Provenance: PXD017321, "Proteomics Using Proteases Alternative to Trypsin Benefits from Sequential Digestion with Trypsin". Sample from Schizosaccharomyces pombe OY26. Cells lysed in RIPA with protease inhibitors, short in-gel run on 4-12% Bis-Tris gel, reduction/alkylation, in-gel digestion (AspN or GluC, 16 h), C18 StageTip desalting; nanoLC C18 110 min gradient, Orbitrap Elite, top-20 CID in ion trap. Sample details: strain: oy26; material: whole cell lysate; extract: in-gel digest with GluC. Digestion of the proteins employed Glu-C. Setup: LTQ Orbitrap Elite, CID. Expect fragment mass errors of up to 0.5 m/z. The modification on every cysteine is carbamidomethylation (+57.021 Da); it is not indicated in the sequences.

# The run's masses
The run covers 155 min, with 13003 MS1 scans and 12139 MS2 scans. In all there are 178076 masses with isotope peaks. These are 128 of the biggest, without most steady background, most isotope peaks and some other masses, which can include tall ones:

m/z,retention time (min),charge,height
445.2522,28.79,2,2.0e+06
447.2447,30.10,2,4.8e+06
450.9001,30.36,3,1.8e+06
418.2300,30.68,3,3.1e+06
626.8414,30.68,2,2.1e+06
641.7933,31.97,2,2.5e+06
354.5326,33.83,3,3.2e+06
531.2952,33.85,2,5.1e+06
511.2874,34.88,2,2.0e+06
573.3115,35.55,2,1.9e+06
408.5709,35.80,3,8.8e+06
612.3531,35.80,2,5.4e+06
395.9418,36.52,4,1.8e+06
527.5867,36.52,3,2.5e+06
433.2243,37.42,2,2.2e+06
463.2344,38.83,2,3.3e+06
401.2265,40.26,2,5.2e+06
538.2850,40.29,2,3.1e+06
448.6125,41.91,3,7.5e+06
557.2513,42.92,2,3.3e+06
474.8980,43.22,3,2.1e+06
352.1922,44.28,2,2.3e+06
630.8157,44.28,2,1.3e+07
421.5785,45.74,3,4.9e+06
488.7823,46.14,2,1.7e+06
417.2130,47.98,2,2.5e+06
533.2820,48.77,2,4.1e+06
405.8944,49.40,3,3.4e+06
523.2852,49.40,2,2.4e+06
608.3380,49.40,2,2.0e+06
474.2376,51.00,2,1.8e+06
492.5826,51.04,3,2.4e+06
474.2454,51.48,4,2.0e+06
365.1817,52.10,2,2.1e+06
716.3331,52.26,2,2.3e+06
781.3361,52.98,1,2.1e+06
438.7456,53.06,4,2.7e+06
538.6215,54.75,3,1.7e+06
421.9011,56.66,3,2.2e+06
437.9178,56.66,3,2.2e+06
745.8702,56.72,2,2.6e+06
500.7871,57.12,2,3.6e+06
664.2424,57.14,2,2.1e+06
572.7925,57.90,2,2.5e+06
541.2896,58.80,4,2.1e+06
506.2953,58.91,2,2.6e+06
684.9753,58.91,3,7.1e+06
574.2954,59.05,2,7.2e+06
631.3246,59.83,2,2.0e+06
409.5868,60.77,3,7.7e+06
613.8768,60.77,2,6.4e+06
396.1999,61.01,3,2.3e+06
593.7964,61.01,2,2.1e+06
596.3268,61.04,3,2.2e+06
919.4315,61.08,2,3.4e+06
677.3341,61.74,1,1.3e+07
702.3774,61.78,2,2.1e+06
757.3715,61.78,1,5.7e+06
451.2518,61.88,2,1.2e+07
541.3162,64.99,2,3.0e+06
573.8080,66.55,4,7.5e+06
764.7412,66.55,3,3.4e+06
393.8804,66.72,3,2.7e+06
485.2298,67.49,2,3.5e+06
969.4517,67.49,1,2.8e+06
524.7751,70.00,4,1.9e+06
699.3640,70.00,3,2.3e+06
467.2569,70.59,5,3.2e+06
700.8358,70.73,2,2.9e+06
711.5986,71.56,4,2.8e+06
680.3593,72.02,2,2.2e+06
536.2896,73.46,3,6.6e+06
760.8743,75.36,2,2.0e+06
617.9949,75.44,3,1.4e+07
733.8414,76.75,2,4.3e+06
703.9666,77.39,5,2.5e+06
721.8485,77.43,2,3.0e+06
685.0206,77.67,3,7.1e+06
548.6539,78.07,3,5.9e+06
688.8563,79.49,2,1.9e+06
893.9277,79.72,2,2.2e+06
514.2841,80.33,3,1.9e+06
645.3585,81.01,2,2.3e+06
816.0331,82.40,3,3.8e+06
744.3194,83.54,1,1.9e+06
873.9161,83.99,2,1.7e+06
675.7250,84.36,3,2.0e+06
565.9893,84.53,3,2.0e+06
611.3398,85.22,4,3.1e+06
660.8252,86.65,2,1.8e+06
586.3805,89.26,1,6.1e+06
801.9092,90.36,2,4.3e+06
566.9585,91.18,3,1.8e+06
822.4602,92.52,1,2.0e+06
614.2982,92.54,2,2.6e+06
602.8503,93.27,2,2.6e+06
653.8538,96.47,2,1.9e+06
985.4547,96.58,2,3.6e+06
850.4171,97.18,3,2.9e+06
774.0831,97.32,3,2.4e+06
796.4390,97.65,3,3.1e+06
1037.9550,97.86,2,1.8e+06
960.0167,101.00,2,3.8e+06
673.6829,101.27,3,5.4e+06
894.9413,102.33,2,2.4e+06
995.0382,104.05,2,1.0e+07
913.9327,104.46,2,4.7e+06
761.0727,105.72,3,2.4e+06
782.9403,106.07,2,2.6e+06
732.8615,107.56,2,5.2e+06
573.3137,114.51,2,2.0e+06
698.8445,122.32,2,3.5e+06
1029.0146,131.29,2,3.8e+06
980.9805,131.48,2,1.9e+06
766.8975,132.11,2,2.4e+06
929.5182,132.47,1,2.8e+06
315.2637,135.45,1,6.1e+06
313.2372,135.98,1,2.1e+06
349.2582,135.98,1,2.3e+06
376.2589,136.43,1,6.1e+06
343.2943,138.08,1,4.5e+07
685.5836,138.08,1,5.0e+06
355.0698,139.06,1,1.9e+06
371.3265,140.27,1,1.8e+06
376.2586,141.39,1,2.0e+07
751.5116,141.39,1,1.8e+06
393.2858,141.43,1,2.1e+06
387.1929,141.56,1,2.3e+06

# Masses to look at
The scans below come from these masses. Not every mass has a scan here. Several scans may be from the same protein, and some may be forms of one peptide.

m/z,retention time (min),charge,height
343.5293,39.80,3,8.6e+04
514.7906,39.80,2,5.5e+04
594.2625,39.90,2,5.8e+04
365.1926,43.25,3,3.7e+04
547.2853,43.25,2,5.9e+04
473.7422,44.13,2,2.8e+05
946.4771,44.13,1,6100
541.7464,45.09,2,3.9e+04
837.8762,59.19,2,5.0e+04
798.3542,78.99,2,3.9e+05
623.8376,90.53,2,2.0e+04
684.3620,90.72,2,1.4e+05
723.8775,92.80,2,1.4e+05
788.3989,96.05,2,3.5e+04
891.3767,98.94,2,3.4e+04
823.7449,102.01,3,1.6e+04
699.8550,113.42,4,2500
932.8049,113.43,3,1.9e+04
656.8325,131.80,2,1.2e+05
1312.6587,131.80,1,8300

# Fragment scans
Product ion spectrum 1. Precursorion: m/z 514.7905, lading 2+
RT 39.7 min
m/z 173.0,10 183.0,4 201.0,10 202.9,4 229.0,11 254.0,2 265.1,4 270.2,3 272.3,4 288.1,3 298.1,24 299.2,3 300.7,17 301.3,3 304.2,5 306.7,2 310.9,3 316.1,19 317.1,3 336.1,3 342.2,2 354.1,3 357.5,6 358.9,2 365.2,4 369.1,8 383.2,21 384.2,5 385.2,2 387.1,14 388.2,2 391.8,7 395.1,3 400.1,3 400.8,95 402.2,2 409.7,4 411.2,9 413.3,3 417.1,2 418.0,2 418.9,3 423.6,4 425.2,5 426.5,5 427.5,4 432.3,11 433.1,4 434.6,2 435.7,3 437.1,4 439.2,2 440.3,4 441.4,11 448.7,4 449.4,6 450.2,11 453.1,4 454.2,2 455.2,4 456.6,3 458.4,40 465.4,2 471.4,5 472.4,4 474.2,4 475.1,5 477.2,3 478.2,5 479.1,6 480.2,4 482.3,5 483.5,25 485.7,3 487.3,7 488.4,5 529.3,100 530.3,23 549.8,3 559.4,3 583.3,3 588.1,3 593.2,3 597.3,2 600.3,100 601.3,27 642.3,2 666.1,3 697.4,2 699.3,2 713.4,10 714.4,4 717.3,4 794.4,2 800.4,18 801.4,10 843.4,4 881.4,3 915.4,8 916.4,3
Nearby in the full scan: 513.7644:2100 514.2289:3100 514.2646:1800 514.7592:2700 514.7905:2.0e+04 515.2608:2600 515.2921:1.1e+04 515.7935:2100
Call: IDSIAPKRE
Confidence in the match: 0.99
Also possible: n/a
Peak identities:
- 529.3: y4
- 600.3: y5
- 400.8: y7++
- 458.4: y8++
- 601.3: y5 isotope
- 298.1: b3-H2O
- 530.3: y4 isotope
- 316.1: b3
- 800.4: y7
- 300.7: y5++
- 432.3: y3
- 441.4: b8++
- 229.0: b2
- 801.4: y7 isotope
- 713.4: y6
- 201.0: a2
- 411.2: b4-H2O
- 915.4: y8
- 304.2: y2
- 433.1: y3 isotope
- 714.4: y6 isotope
- 583.3: y5-NH3
- 881.4: b8
- 916.4: y8 isotope
- 597.3: b6

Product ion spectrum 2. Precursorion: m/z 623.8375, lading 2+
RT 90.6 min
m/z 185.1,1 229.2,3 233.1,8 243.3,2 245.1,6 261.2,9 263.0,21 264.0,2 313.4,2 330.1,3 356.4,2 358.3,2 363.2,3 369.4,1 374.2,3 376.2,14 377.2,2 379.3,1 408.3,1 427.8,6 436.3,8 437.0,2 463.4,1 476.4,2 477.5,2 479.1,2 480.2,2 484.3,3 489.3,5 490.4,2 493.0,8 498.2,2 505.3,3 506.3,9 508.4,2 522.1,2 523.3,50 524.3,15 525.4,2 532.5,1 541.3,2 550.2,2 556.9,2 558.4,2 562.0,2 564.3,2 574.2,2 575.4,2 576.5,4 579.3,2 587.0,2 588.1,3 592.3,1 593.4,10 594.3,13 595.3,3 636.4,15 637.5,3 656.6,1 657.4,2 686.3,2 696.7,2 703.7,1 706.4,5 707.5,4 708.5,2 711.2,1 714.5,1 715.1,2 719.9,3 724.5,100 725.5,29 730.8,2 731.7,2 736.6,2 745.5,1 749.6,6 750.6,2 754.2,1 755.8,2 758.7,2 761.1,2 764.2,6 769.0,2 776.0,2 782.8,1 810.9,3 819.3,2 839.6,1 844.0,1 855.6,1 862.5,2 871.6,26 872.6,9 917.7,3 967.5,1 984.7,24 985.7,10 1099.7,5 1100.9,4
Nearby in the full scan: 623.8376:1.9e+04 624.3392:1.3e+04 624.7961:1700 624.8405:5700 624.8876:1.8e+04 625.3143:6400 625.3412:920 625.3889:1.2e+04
Call: KNSPAIIFIDE
Confidence in the match: 0.99
Also possible: n/a
Peak identities:
- 724.5: b7
- 523.3: y4
- 725.5: b7 isotope
- 871.6: b8
- 984.7: b9
- 263.0: y2
- 524.3: y4 isotope
- 636.4: y5
- 376.2: y3
- 594.3: b6-NH3
- 985.7: b9 isotope
- 593.4: b6-H2O
- 872.6: b8 isotope
- 245.1: y2-H2O
- 1099.7: b10
- 1100.9: b10 isotope
- 637.5: y5 isotope
- 595.3: b6-NH3 isotope
- 505.3: y4-H2O
- 377.2: y3 isotope
- 498.2: b5
- 243.3: b2

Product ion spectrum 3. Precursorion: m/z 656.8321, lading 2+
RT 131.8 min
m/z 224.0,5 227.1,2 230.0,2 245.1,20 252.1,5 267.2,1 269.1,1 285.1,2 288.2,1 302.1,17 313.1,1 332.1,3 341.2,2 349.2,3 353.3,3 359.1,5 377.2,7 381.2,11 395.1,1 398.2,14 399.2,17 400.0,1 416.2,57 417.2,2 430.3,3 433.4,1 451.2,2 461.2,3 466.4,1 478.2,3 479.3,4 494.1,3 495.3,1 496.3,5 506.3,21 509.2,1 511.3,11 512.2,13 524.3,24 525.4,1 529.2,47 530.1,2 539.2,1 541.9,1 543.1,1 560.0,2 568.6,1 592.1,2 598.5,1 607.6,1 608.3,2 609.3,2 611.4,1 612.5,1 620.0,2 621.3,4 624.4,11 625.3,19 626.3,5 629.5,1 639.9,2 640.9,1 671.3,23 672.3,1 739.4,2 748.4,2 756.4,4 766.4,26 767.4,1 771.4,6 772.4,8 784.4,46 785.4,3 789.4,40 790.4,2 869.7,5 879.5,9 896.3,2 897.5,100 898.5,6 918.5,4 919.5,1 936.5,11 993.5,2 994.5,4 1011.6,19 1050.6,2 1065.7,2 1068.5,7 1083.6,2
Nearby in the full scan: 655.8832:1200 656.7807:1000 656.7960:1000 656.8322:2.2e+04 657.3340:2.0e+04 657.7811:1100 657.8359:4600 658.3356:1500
Call: TGAFFFLINGPE
Confidence in the match: 0.99
Also possible: n/a
Peak identities:
- 897.5: b8
- 416.2: y4
- 529.2: y5
- 784.4: b7
- 789.4: y7
- 766.4: b7-H2O
- 524.3: b5
- 671.3: b6
- 506.3: b5-H2O
- 245.1: y2
- 625.3: y6-NH3
- 1011.6: b9
- 302.1: y3
- 399.2: y4-NH3
- 398.2: y4-H2O
- 512.2: y5-NH3
- 936.5: y8
- 624.4: y6-H2O
- 511.3: y5-H2O
- 879.5: b8-H2O
- 772.4: y7-NH3
- 1068.5: b10
- 377.2: b4
- 898.5: b8 isotope
- 771.4: y7-H2O
- 626.3: y6-NH3 isotope
- 359.1: b4-H2O
- 496.3: a5
- 756.4: a7
- 994.5: b9-NH3
- 918.5: y8-H2O
- 349.2: a4
- 785.4: b7 isotope
- 530.1: y5 isotope
- 1083.6: y9
- 227.1: y2-H2O
- 1050.6: b10-H2O
- 417.2: y4 isotope
- 790.4: y7 isotope
- 400.0: y4-NH3 isotope
- 672.3: b6 isotope
- 525.4: b5 isotope
- 767.4: b7-H2O isotope

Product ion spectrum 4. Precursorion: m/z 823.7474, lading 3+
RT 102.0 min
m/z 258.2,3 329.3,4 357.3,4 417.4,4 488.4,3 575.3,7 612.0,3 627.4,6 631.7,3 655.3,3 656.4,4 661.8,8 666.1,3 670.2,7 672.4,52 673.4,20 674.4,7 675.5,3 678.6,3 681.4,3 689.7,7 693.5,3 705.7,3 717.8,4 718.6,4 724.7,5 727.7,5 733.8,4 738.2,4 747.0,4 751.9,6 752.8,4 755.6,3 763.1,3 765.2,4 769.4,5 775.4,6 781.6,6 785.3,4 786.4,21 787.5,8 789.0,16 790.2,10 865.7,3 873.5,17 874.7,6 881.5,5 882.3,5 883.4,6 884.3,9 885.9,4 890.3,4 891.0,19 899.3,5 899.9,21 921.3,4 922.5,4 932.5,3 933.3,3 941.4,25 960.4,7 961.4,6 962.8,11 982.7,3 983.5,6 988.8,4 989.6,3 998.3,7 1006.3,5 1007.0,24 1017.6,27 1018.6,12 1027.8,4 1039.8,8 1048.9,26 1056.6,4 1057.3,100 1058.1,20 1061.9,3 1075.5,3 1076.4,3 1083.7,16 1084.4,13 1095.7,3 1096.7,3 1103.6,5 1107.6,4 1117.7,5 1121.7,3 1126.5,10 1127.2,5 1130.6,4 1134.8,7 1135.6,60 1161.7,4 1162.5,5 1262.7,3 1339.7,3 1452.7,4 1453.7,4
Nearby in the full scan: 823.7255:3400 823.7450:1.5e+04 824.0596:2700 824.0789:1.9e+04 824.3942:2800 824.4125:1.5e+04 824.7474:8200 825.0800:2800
Call: SLGVTMDNFRFALGSSNPSALRE
Confidence in the match: 0.99
Also possible: n/a
Peak identities:
- 1057.3: y19++
- 672.4: y6
- 1017.6: y10
- 941.4: y17++
- 786.4: y7
- 899.9: b17++
- 673.4: y6 isotope
- 873.5: y8
- 1083.7: b21++
- 789.0: y22-H2O+++
- 1018.6: y10 isotope
- 1126.5: y21-NH3++ or y21-H2O++
- 787.5: y7 isotope
- 960.4: y9
- 575.3: y5
- 874.7: y8 isotope
- 1103.6: b10-H2O
- 357.3: b4
- 1452.7: b13
- 1130.6: y11
- 417.4: y3
- 1453.7: b13 isotope
- 1339.7: b12
- 488.4: y4
- 258.2: b3

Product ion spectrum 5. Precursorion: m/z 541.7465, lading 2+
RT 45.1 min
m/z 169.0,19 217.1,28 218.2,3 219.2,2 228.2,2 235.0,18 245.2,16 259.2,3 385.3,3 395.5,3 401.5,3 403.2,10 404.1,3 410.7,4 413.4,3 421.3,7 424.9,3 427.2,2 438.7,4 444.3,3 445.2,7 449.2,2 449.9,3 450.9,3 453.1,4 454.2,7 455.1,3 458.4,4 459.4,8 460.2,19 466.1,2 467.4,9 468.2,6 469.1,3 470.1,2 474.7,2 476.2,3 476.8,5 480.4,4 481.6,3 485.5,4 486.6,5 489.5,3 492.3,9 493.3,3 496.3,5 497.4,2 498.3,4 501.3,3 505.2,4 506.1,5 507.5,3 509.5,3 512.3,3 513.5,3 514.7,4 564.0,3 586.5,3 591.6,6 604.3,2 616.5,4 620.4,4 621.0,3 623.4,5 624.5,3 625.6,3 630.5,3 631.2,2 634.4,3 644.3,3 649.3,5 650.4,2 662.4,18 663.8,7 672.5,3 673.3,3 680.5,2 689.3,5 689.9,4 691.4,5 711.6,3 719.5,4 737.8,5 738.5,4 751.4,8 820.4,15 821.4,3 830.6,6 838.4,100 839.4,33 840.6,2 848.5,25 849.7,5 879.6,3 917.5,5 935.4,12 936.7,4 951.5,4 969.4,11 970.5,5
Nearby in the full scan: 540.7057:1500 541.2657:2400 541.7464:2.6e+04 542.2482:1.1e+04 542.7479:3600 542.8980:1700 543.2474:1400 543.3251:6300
Call: IMSKMAGESE
Confidence in the match: 0.99
Also possible: n/a
Peak identities:
- 838.4: y8
- 839.4: y8 isotope
- 217.1: y2-H2O or a2
- 848.5: b8
- 460.2: b4
- 235.0: y2
- 662.4: b6
- 245.2: b2
- 820.4: y8-H2O
- 935.4: b9
- 969.4: y9
- 403.2: y4-H2O
- 492.3: y5
- 751.4: y7
- 421.3: y4
- 917.5: b9-H2O
- 970.5: y9 isotope
- 849.7: b8 isotope
- 719.5: b7
- 951.5: y9-H2O
- 404.1: y4-H2O isotope
- 493.3: y5 isotope
- 644.3: b6-H2O

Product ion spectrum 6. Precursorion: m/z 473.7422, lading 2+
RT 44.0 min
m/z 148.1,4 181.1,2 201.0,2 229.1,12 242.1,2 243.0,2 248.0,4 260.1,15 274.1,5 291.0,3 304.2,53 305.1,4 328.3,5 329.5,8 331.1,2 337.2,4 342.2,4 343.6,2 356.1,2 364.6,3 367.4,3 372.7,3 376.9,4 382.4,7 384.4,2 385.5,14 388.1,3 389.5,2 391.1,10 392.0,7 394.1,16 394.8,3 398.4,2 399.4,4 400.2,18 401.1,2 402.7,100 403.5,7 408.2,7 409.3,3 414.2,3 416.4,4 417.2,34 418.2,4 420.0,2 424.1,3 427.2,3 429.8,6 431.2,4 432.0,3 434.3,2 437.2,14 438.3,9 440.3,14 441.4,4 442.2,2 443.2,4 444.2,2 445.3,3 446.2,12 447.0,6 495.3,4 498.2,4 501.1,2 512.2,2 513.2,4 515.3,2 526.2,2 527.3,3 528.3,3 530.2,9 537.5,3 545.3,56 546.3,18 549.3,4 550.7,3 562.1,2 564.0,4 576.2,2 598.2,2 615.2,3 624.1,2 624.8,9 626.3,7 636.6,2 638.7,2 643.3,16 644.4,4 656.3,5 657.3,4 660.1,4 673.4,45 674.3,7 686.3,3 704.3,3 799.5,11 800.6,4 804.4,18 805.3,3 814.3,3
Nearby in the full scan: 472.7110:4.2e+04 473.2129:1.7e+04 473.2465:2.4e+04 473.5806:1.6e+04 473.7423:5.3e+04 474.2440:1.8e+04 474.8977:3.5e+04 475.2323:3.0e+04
Call: AAMQQIRE
Confidence in the match: 0.99
Also possible: n/a
Peak identities:
- 402.7: y6++
- 545.3: y4
- 304.2: y2
- 673.4: y5
- 417.2: y3
- 546.3: y4 isotope
- 804.4: y6
- 400.2: y3-NH3 or b7++
- 643.3: b6
- 799.5: b7
- 530.2: b5
- 626.3: b6-NH3
- 674.3: y5 isotope
- 656.3: y5-NH3
- 274.1: b3
- 148.1: y1
- 800.6: b7 isotope
- 513.2: b5-NH3
- 418.2: y3 isotope
- 644.4: b6 isotope
- 528.3: y4-NH3
- 527.3: y4-H2O
- 805.3: y6 isotope
- 512.2: b5-H2O

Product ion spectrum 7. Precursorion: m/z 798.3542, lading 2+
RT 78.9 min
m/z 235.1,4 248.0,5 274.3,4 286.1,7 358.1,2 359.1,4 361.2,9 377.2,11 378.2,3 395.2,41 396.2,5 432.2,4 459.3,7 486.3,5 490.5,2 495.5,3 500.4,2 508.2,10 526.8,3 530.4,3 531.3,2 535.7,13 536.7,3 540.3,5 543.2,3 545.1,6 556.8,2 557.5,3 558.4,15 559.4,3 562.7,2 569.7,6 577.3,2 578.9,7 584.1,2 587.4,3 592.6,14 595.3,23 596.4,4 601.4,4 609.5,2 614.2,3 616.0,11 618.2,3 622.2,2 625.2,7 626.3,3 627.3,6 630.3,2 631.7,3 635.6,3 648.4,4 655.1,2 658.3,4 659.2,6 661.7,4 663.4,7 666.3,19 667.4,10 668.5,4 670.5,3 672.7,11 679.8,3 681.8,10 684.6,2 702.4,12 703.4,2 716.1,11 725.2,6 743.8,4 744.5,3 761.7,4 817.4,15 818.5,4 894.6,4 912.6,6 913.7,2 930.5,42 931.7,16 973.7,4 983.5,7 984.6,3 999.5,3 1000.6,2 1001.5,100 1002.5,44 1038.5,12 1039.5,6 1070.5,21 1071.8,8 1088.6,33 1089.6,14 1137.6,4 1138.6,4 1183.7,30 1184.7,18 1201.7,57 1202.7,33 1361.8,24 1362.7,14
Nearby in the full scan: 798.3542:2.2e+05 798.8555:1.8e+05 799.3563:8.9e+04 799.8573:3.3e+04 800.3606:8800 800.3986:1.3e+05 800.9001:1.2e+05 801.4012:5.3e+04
Call: THGYVGSDLASLCSE
Confidence in the match: 0.99
Also possible: n/a
Peak identities:
- 1001.5: b10
- 1201.7: b12
- 1002.5: b10 isotope
- 930.5: b9
- 395.2: y3
- 1088.6: b11
- 1202.7: b12 isotope
- 1183.7: b12-H2O
- 1361.8: b13
- 595.3: y5
- 1070.5: b11-H2O
- 666.3: y6
- 1184.7: b12-H2O isotope
- 931.7: b9 isotope
- 558.4: b5
- 817.4: b8
- 1362.7: b13 isotope
- 1089.6: b11 isotope
- 1038.5: y10
- 702.4: b7
- 377.2: y3-H2O
- 667.4: y6 isotope
- 508.2: y4
- 983.5: b10-H2O
- 459.3: b4
- 1039.5: y10 isotope
- 540.3: b5-H2O
- 396.2: y3 isotope
- 235.1: y2
- 596.4: y5 isotope
- 1137.6: y11
- 818.5: b8 isotope
- 648.4: y6-H2O
- 530.4: a5
- 378.2: y3-H2O isotope
- 559.4: b5 isotope
- 984.6: b10-H2O isotope
- 587.4: a6
- 703.4: b7 isotope
- 577.3: y5-H2O

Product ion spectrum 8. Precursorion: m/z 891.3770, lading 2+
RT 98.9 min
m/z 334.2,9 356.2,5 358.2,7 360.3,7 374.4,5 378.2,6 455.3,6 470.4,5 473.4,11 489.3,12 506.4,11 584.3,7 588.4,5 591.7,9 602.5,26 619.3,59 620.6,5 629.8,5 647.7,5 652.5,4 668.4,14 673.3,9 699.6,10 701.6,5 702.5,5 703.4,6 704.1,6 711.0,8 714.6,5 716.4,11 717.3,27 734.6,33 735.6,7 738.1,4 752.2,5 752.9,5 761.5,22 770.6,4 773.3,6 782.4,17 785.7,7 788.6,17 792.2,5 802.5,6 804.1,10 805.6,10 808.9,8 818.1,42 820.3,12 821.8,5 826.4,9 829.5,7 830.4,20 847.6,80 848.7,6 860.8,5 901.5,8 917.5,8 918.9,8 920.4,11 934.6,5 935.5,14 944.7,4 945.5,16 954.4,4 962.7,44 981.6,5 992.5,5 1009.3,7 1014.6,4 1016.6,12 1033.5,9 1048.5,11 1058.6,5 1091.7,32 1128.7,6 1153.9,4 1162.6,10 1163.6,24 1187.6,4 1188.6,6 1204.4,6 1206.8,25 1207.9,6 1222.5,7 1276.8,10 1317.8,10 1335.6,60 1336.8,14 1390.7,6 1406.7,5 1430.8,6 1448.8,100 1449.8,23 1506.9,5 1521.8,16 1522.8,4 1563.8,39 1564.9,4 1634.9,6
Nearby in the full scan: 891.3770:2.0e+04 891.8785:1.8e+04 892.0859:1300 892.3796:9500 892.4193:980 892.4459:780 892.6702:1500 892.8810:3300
Call: KMDMIDLDEDEIDAE
Confidence in the match: 0.99
Also possible: n/a
Peak identities:
- 1448.8: b12
- 847.6: b7
- 1335.6: b11
- 619.3: b5
- 962.7: b8
- 818.1: b14++
- 1563.8: b13
- 734.6: b6
- 1091.7: b9
- 717.3: b6-NH3
- 602.5: b5-NH3
- 1206.8: b10
- 1163.6: y10
- 1449.8: b12 isotope
- 830.4: b7-NH3
- 782.4: b13++
- 945.5: b8-NH3
- 1336.8: b11 isotope
- 935.5: y8
- 668.4: b11++
- 820.3: y7
- 489.3: b4-NH3
- 716.4: b6-H2O
- 1048.5: y9
- 506.4: b4
- 1276.8: y11
- 334.2: y3
- 673.3: y6-H2O
- 917.5: y8-H2O
- 829.5: b7-H2O
- 735.6: b6 isotope
- 358.2: b3-NH3
- 1188.6: b10-H2O
- 848.7: b7 isotope
- 1634.9: b14
- 802.5: y7-H2O
- 1207.9: b10 isotope
- 1430.8: b12-H2O
- 934.6: a8
- 944.7: b8-H2O
- 1564.9: b13 isotope

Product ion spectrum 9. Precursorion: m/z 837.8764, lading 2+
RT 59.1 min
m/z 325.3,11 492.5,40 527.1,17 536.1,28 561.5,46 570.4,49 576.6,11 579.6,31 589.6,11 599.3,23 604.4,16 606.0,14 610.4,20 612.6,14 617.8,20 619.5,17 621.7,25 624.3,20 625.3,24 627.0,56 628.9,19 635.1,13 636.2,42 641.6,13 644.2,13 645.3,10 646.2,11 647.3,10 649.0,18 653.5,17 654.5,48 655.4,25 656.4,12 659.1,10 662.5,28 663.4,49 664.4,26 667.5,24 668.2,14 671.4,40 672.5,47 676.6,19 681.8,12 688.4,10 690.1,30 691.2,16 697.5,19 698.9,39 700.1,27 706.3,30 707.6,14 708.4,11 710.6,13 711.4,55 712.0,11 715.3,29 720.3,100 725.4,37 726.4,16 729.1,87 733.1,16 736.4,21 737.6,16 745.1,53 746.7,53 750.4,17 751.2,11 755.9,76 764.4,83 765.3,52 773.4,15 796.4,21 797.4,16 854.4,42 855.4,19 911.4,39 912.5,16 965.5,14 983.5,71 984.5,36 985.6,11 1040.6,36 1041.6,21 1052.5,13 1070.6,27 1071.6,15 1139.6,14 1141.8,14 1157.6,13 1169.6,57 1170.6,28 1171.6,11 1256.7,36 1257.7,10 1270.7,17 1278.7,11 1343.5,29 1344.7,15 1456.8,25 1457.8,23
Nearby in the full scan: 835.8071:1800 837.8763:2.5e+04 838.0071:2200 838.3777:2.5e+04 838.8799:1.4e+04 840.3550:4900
Call: GEPINREDEESSLAE
Confidence in the match: 0.99
Also possible: n/a
Peak identities:
- 729.1: b13++
- 764.4: y7
- 1169.6: b10
- 745.1: y13++
- 765.3: y7 isotope
- 672.5: b12++
- 911.4: b8
- 1256.7: b11
- 1040.6: b9
- 1343.5: b12
- 1170.6: b10 isotope
- 1456.8: b13
- 667.5: b6
- 1457.8: b13 isotope
- 796.4: b7
- 1041.6: b9 isotope
- 912.5: b8 isotope
- 1344.7: b12 isotope
- 1278.7: y11
- 1257.7: b11 isotope

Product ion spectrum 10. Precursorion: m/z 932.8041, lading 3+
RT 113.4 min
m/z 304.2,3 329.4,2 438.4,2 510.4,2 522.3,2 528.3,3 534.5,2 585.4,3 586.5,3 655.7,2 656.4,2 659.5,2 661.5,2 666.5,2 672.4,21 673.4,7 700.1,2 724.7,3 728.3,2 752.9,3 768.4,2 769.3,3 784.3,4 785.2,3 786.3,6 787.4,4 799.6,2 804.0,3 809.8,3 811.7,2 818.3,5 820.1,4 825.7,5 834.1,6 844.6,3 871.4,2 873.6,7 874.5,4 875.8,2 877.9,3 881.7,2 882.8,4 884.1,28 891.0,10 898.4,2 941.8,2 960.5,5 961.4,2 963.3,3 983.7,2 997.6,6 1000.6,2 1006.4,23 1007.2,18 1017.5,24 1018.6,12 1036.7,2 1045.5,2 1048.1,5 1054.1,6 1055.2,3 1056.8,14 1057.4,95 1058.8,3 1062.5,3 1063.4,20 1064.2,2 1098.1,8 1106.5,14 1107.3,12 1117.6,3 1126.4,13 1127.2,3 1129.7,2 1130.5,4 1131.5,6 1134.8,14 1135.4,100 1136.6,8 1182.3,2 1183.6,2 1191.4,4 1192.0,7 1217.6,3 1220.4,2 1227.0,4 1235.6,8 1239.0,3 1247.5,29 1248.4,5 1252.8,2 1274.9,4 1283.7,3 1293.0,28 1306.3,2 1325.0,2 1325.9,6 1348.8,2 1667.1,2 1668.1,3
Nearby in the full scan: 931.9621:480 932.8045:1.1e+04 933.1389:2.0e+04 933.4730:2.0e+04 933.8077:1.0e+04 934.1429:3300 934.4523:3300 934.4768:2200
Compared with scan 4, the neutral mass is about 327.17 Da heavier. The peaks in common include scan 4's y6, y7, y8, y9, y10, y11 and y19++. Moved by the same mass, divided by the ion's charge: that scan's b3 to 585.4 (b6 here), b17++ to 1063.4 (b20++ here), b21++ to 1247.5 (b24++ here).
Call: VLDSLGVTMDNFRFALGSSNPSALRE
Confidence in the match: 0.99
Also possible: n/a
Peak identities:
- 1135.4: y21++
- 1057.4: y19++
- 1247.5: b24++
- 1293.0: y24++
- 1017.5: y10
- 1006.4: b19++ or y18++
- 672.4: y6
- 1063.4: b20++
- 1106.5: y20++
- 1126.4: y21-H2O++ or y21-NH3++
- 1018.6: y10 isotope
- 673.4: y6 isotope
- 873.6: y8
- 786.3: y7
- 834.1: b15++
- 960.5: y9
- 874.5: y8 isotope
- 1130.5: y11
- 752.9: y14++
- 304.2: y2
- 528.3: b5
- 585.4: b6
- 961.4: y9 isotope
- 1348.8: y13

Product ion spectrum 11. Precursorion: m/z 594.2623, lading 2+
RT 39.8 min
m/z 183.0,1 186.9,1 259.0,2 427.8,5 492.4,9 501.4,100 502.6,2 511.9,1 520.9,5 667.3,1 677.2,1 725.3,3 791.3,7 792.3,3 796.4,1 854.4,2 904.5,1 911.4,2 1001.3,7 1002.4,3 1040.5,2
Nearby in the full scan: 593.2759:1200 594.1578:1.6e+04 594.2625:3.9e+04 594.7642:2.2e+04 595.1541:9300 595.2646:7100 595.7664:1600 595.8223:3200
Compared with scan 9, this peptide measures about 487.23 Da lighter. Shared peaks include that scan's b6, b7, b8 and b9. Moved by the same mass, divided by the ion's charge: scan 9's y11 to 791.3 (y6 here), y13++ to 501.4 (y8++ here).
Call: GEPINREDEE
Confidence in the match: 0.99
Also possible: n/a
Peak identities:
- 501.4: y8++
- 492.4: y8-H2O++
- 791.3: y6
- 1001.3: y8
- 520.9: b9++
- 792.3: y6 isotope
- 1002.4: y8 isotope
- 1040.5: b9
- 911.4: b8
- 796.4: b7
- 667.3: b6

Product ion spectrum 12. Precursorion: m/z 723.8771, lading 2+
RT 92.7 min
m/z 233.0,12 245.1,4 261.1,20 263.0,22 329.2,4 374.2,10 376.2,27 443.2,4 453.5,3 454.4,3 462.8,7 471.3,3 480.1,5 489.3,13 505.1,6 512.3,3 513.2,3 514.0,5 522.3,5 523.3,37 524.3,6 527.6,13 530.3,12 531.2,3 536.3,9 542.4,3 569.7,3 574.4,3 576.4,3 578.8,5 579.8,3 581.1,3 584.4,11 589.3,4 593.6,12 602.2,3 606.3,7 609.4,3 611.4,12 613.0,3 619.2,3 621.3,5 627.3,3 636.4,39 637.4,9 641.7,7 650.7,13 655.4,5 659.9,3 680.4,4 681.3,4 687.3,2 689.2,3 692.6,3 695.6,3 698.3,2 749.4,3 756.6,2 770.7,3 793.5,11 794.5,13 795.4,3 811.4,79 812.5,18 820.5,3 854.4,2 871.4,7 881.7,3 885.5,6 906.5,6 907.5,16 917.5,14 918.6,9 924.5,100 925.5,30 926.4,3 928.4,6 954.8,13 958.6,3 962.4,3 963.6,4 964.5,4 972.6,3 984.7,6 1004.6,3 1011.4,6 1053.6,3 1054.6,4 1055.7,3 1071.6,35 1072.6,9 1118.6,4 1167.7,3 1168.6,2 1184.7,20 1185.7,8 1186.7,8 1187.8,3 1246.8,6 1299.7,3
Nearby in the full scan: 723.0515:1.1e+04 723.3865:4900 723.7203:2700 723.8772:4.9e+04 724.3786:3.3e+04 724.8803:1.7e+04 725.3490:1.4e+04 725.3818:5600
Against scan 2, the neutral mass is about 200.08 Da heavier. Shared peaks include scan 2's y2, y3, y4 and y5. Moved by the same mass: that scan's b2 to 443.2 (b4 here), b5 to 698.3 (b7 here), b7 to 924.5 (b9 here), b8 to 1071.6 (b10 here), b9 to 1184.7 (b11 here).
Call: AEKNSPAIIFIDE
Confidence in the match: 0.99
Also possible: n/a
Peak identities:
- 924.5: b9
- 811.4: b8
- 636.4: y5
- 523.3: y4
- 1071.6: b10
- 925.5: b9 isotope
- 376.2: y3
- 263.0: y2
- 1184.7: b11
- 812.5: b8 isotope
- 907.5: b9-NH3
- 917.5: y8
- 794.5: b8-NH3
- 530.3: b5
- 793.5: b8-H2O
- 536.3: b10++
- 1072.6: b10 isotope
- 918.6: y8 isotope
- 637.4: y5 isotope
- 1185.7: b11 isotope
- 524.3: y4 isotope
- 906.5: b9-H2O
- 1054.6: b10-NH3
- 680.4: b7-H2O
- 329.2: b3
- 443.2: b4
- 245.1: y2-H2O
- 1118.6: y10
- 749.4: y6
- 1299.7: b12
- 531.2: b5 isotope
- 795.4: b8-NH3 isotope
- 609.4: b6-H2O
- 513.2: b5-NH3
- 627.3: b6
- 1167.7: b11-NH3
- 1004.6: y9
- 1053.6: b10-H2O
- 820.5: y7
- 1055.7: b10-NH3 isotope
- 512.3: b5-H2O
- 698.3: b7
- 1168.6: b11-NH3 isotope

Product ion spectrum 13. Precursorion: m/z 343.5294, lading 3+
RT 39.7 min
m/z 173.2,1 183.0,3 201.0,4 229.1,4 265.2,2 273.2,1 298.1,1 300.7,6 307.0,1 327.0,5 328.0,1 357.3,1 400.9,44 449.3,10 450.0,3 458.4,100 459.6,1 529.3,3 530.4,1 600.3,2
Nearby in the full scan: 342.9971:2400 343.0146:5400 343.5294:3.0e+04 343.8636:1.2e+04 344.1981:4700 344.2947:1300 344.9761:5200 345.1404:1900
The same neutral mass as scan 1, at another charge and at about the same time. Shared peaks include that scan's b2, y4, y5, y5++, y7++ and y8++.
Call: IDSIAPKRE
Confidence in the match: 0.99
Also possible: n/a
Peak identities:
- 458.4: y8++
- 400.9: y7++
- 449.3: y8-H2O++
- 300.7: y5++
- 229.1: b2
- 529.3: y4
- 600.3: y5
- 530.4: y4 isotope

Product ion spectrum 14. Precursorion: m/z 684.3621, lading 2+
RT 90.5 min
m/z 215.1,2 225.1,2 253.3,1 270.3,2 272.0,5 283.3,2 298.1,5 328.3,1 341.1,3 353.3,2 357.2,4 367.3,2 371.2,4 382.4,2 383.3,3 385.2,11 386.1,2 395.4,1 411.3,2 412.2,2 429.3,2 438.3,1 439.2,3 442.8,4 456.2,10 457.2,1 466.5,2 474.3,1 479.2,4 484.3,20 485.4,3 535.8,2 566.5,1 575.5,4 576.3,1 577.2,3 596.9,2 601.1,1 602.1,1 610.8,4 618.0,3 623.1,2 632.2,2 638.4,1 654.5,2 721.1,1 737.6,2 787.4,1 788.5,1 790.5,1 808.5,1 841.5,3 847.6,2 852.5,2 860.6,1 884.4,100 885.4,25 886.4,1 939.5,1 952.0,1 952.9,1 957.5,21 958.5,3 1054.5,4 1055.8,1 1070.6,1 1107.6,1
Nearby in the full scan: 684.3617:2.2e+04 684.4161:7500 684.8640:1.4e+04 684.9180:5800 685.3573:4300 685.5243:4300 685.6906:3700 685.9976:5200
Call: VDVGIPDPTGRLE
Confidence in the match: 0.99
Also possible: n/a
Peak identities:
- 884.4: y8
- 885.4: y8 isotope
- 484.3: b5
- 385.2: y7-H2O++
- 456.2: a5 or y4-H2O
- 1054.5: y10
- 371.2: b4
- 442.8: y8++
- 485.4: b5 isotope
- 577.2: y11++
- 353.3: b4-H2O

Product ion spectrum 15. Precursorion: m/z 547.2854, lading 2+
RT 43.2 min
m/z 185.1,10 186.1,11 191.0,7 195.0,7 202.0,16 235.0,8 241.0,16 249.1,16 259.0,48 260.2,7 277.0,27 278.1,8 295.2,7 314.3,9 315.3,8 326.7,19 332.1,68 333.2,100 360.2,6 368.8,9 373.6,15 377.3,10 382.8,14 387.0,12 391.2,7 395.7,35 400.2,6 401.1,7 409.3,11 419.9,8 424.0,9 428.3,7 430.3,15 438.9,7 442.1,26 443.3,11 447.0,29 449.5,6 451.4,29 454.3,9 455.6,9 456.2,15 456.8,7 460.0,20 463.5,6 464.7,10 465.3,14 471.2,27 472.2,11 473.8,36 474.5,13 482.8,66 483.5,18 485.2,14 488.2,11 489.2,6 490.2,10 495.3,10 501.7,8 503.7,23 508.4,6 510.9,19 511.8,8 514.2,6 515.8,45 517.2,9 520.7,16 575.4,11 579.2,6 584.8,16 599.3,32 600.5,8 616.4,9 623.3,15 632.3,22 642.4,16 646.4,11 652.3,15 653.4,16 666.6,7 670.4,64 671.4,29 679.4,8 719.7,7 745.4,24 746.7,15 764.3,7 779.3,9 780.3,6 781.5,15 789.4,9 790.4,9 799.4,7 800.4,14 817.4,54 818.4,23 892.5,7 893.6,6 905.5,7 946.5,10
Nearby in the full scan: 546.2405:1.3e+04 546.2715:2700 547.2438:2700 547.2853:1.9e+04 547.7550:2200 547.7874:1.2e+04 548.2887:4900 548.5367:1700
Call: SNLRKAFEE
Confidence in the match: 0.99
Also possible: n/a
Peak identities:
- 670.4: b6
- 817.4: b7
- 259.0: y2-H2O
- 473.8: b8++
- 599.3: b5
- 671.4: b6 isotope
- 471.2: b4
- 277.0: y2
- 818.4: b7 isotope
- 503.7: y8++
- 653.4: b6-NH3
- 202.0: b2
- 623.3: y5
- 652.3: b6-H2O
- 800.4: b7-NH3
- 472.2: b4 isotope
- 946.5: b8
- 185.1: b2-NH3
- 424.0: y3
- 779.3: y6
- 892.5: y7
- 799.4: b7-H2O

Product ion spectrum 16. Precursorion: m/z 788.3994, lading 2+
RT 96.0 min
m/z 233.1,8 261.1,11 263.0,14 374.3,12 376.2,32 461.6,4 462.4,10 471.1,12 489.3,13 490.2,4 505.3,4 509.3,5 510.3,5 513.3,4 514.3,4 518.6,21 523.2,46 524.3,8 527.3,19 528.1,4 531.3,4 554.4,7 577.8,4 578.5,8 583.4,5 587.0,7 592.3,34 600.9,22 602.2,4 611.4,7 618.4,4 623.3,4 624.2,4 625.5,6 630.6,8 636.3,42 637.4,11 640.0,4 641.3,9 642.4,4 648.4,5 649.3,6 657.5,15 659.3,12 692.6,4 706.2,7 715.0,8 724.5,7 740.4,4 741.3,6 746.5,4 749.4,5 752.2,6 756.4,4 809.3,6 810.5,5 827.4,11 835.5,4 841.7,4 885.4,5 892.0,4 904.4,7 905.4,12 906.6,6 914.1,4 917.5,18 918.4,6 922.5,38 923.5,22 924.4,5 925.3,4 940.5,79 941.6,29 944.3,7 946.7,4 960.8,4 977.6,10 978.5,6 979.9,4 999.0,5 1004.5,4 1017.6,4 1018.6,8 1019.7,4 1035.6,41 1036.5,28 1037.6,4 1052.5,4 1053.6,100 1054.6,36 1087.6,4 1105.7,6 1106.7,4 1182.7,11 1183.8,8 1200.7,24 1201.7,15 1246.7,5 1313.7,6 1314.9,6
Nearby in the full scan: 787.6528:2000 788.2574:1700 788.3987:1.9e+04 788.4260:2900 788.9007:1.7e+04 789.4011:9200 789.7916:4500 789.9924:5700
Against scan 12, this peptide measures about 129.04 Da heavier. Shared peaks include that scan's y2, y3, y4, y5, y6, y8 and y9. Moved by the same mass: scan 12's b5 to 659.3 (b6 here), b6 to 756.4 (b7 here), b7 to 827.4 (b8 here), b8 to 940.5 (b9 here), b9 to 1053.6 (b10 here).
Call: EAEKNSPAIIFIDE
Confidence in the match: 0.99
Also possible: n/a
Peak identities:
- 1053.6: b10
- 940.5: b9
- 523.2: y4
- 636.3: y5
- 1035.6: b10-H2O
- 922.5: b9-H2O
- 1054.6: b10 isotope
- 376.2: y3
- 941.6: b9 isotope
- 1200.7: b11
- 600.9: b11++
- 527.3: b10++
- 917.5: y8
- 657.5: b12++
- 1201.7: b11 isotope
- 263.0: y2
- 659.3: b6
- 471.1: b9++
- 1182.7: b11-H2O
- 827.4: b8
- 637.4: y5 isotope
- 641.3: b6-H2O
- 715.0: b13++ or y13-H2O++
- 1183.8: b11-H2O isotope
- 524.3: y4 isotope
- 554.4: b5-H2O
- 1313.7: b12
- 809.3: b8-H2O
- 1314.9: b12 isotope
- 918.4: y8 isotope
- 1246.7: y11
- 749.4: y6
- 756.4: b7
- 505.3: y4-H2O
- 618.4: y5-H2O
- 1004.5: y9

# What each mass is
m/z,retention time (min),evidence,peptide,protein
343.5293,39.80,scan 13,IDSIAPKRE,cdc48
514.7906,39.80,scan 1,IDSIAPKRE,cdc48
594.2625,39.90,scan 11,GEPINREDEE,cdc48
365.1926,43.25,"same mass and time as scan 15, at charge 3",SNLRKAFEE,cdc48
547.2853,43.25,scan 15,SNLRKAFEE,cdc48
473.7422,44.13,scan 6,AAMQQIRE,cdc48
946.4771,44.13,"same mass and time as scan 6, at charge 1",AAMQQIRE,cdc48
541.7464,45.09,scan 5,IMSKMAGESE,cdc48
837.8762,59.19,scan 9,GEPINREDEESSLAE,cdc48
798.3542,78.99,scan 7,THGYVGSDLASLCSE,cdc48
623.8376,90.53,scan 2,KNSPAIIFIDE,cdc48
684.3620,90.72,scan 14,VDVGIPDPTGRLE,cdc48
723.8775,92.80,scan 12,AEKNSPAIIFIDE,cdc48
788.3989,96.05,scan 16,EAEKNSPAIIFIDE,cdc48
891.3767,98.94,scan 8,KMDMIDLDEDEIDAE,cdc48
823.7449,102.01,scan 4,SLGVTMDNFRFALGSSNPSALRE,cdc48
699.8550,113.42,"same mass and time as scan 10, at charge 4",VLDSLGVTMDNFRFALGSSNPSALRE,cdc48
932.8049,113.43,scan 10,VLDSLGVTMDNFRFALGSSNPSALRE,cdc48
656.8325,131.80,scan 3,TGAFFFLINGPE,cdc48
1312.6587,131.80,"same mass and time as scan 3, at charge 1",TGAFFFLINGPE,cdc48

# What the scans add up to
- Scans 1, 2, 3, 4, 5, 6, 7, 8, 9, 10, 11, 12, 13, 14, 15 and 16: 15 peptides of Cell division cycle protein 48 (cdc48, Q9P3A7). These scans cover residues 206-220, 282-334, 387-399 and 423-486 of its 815 residues.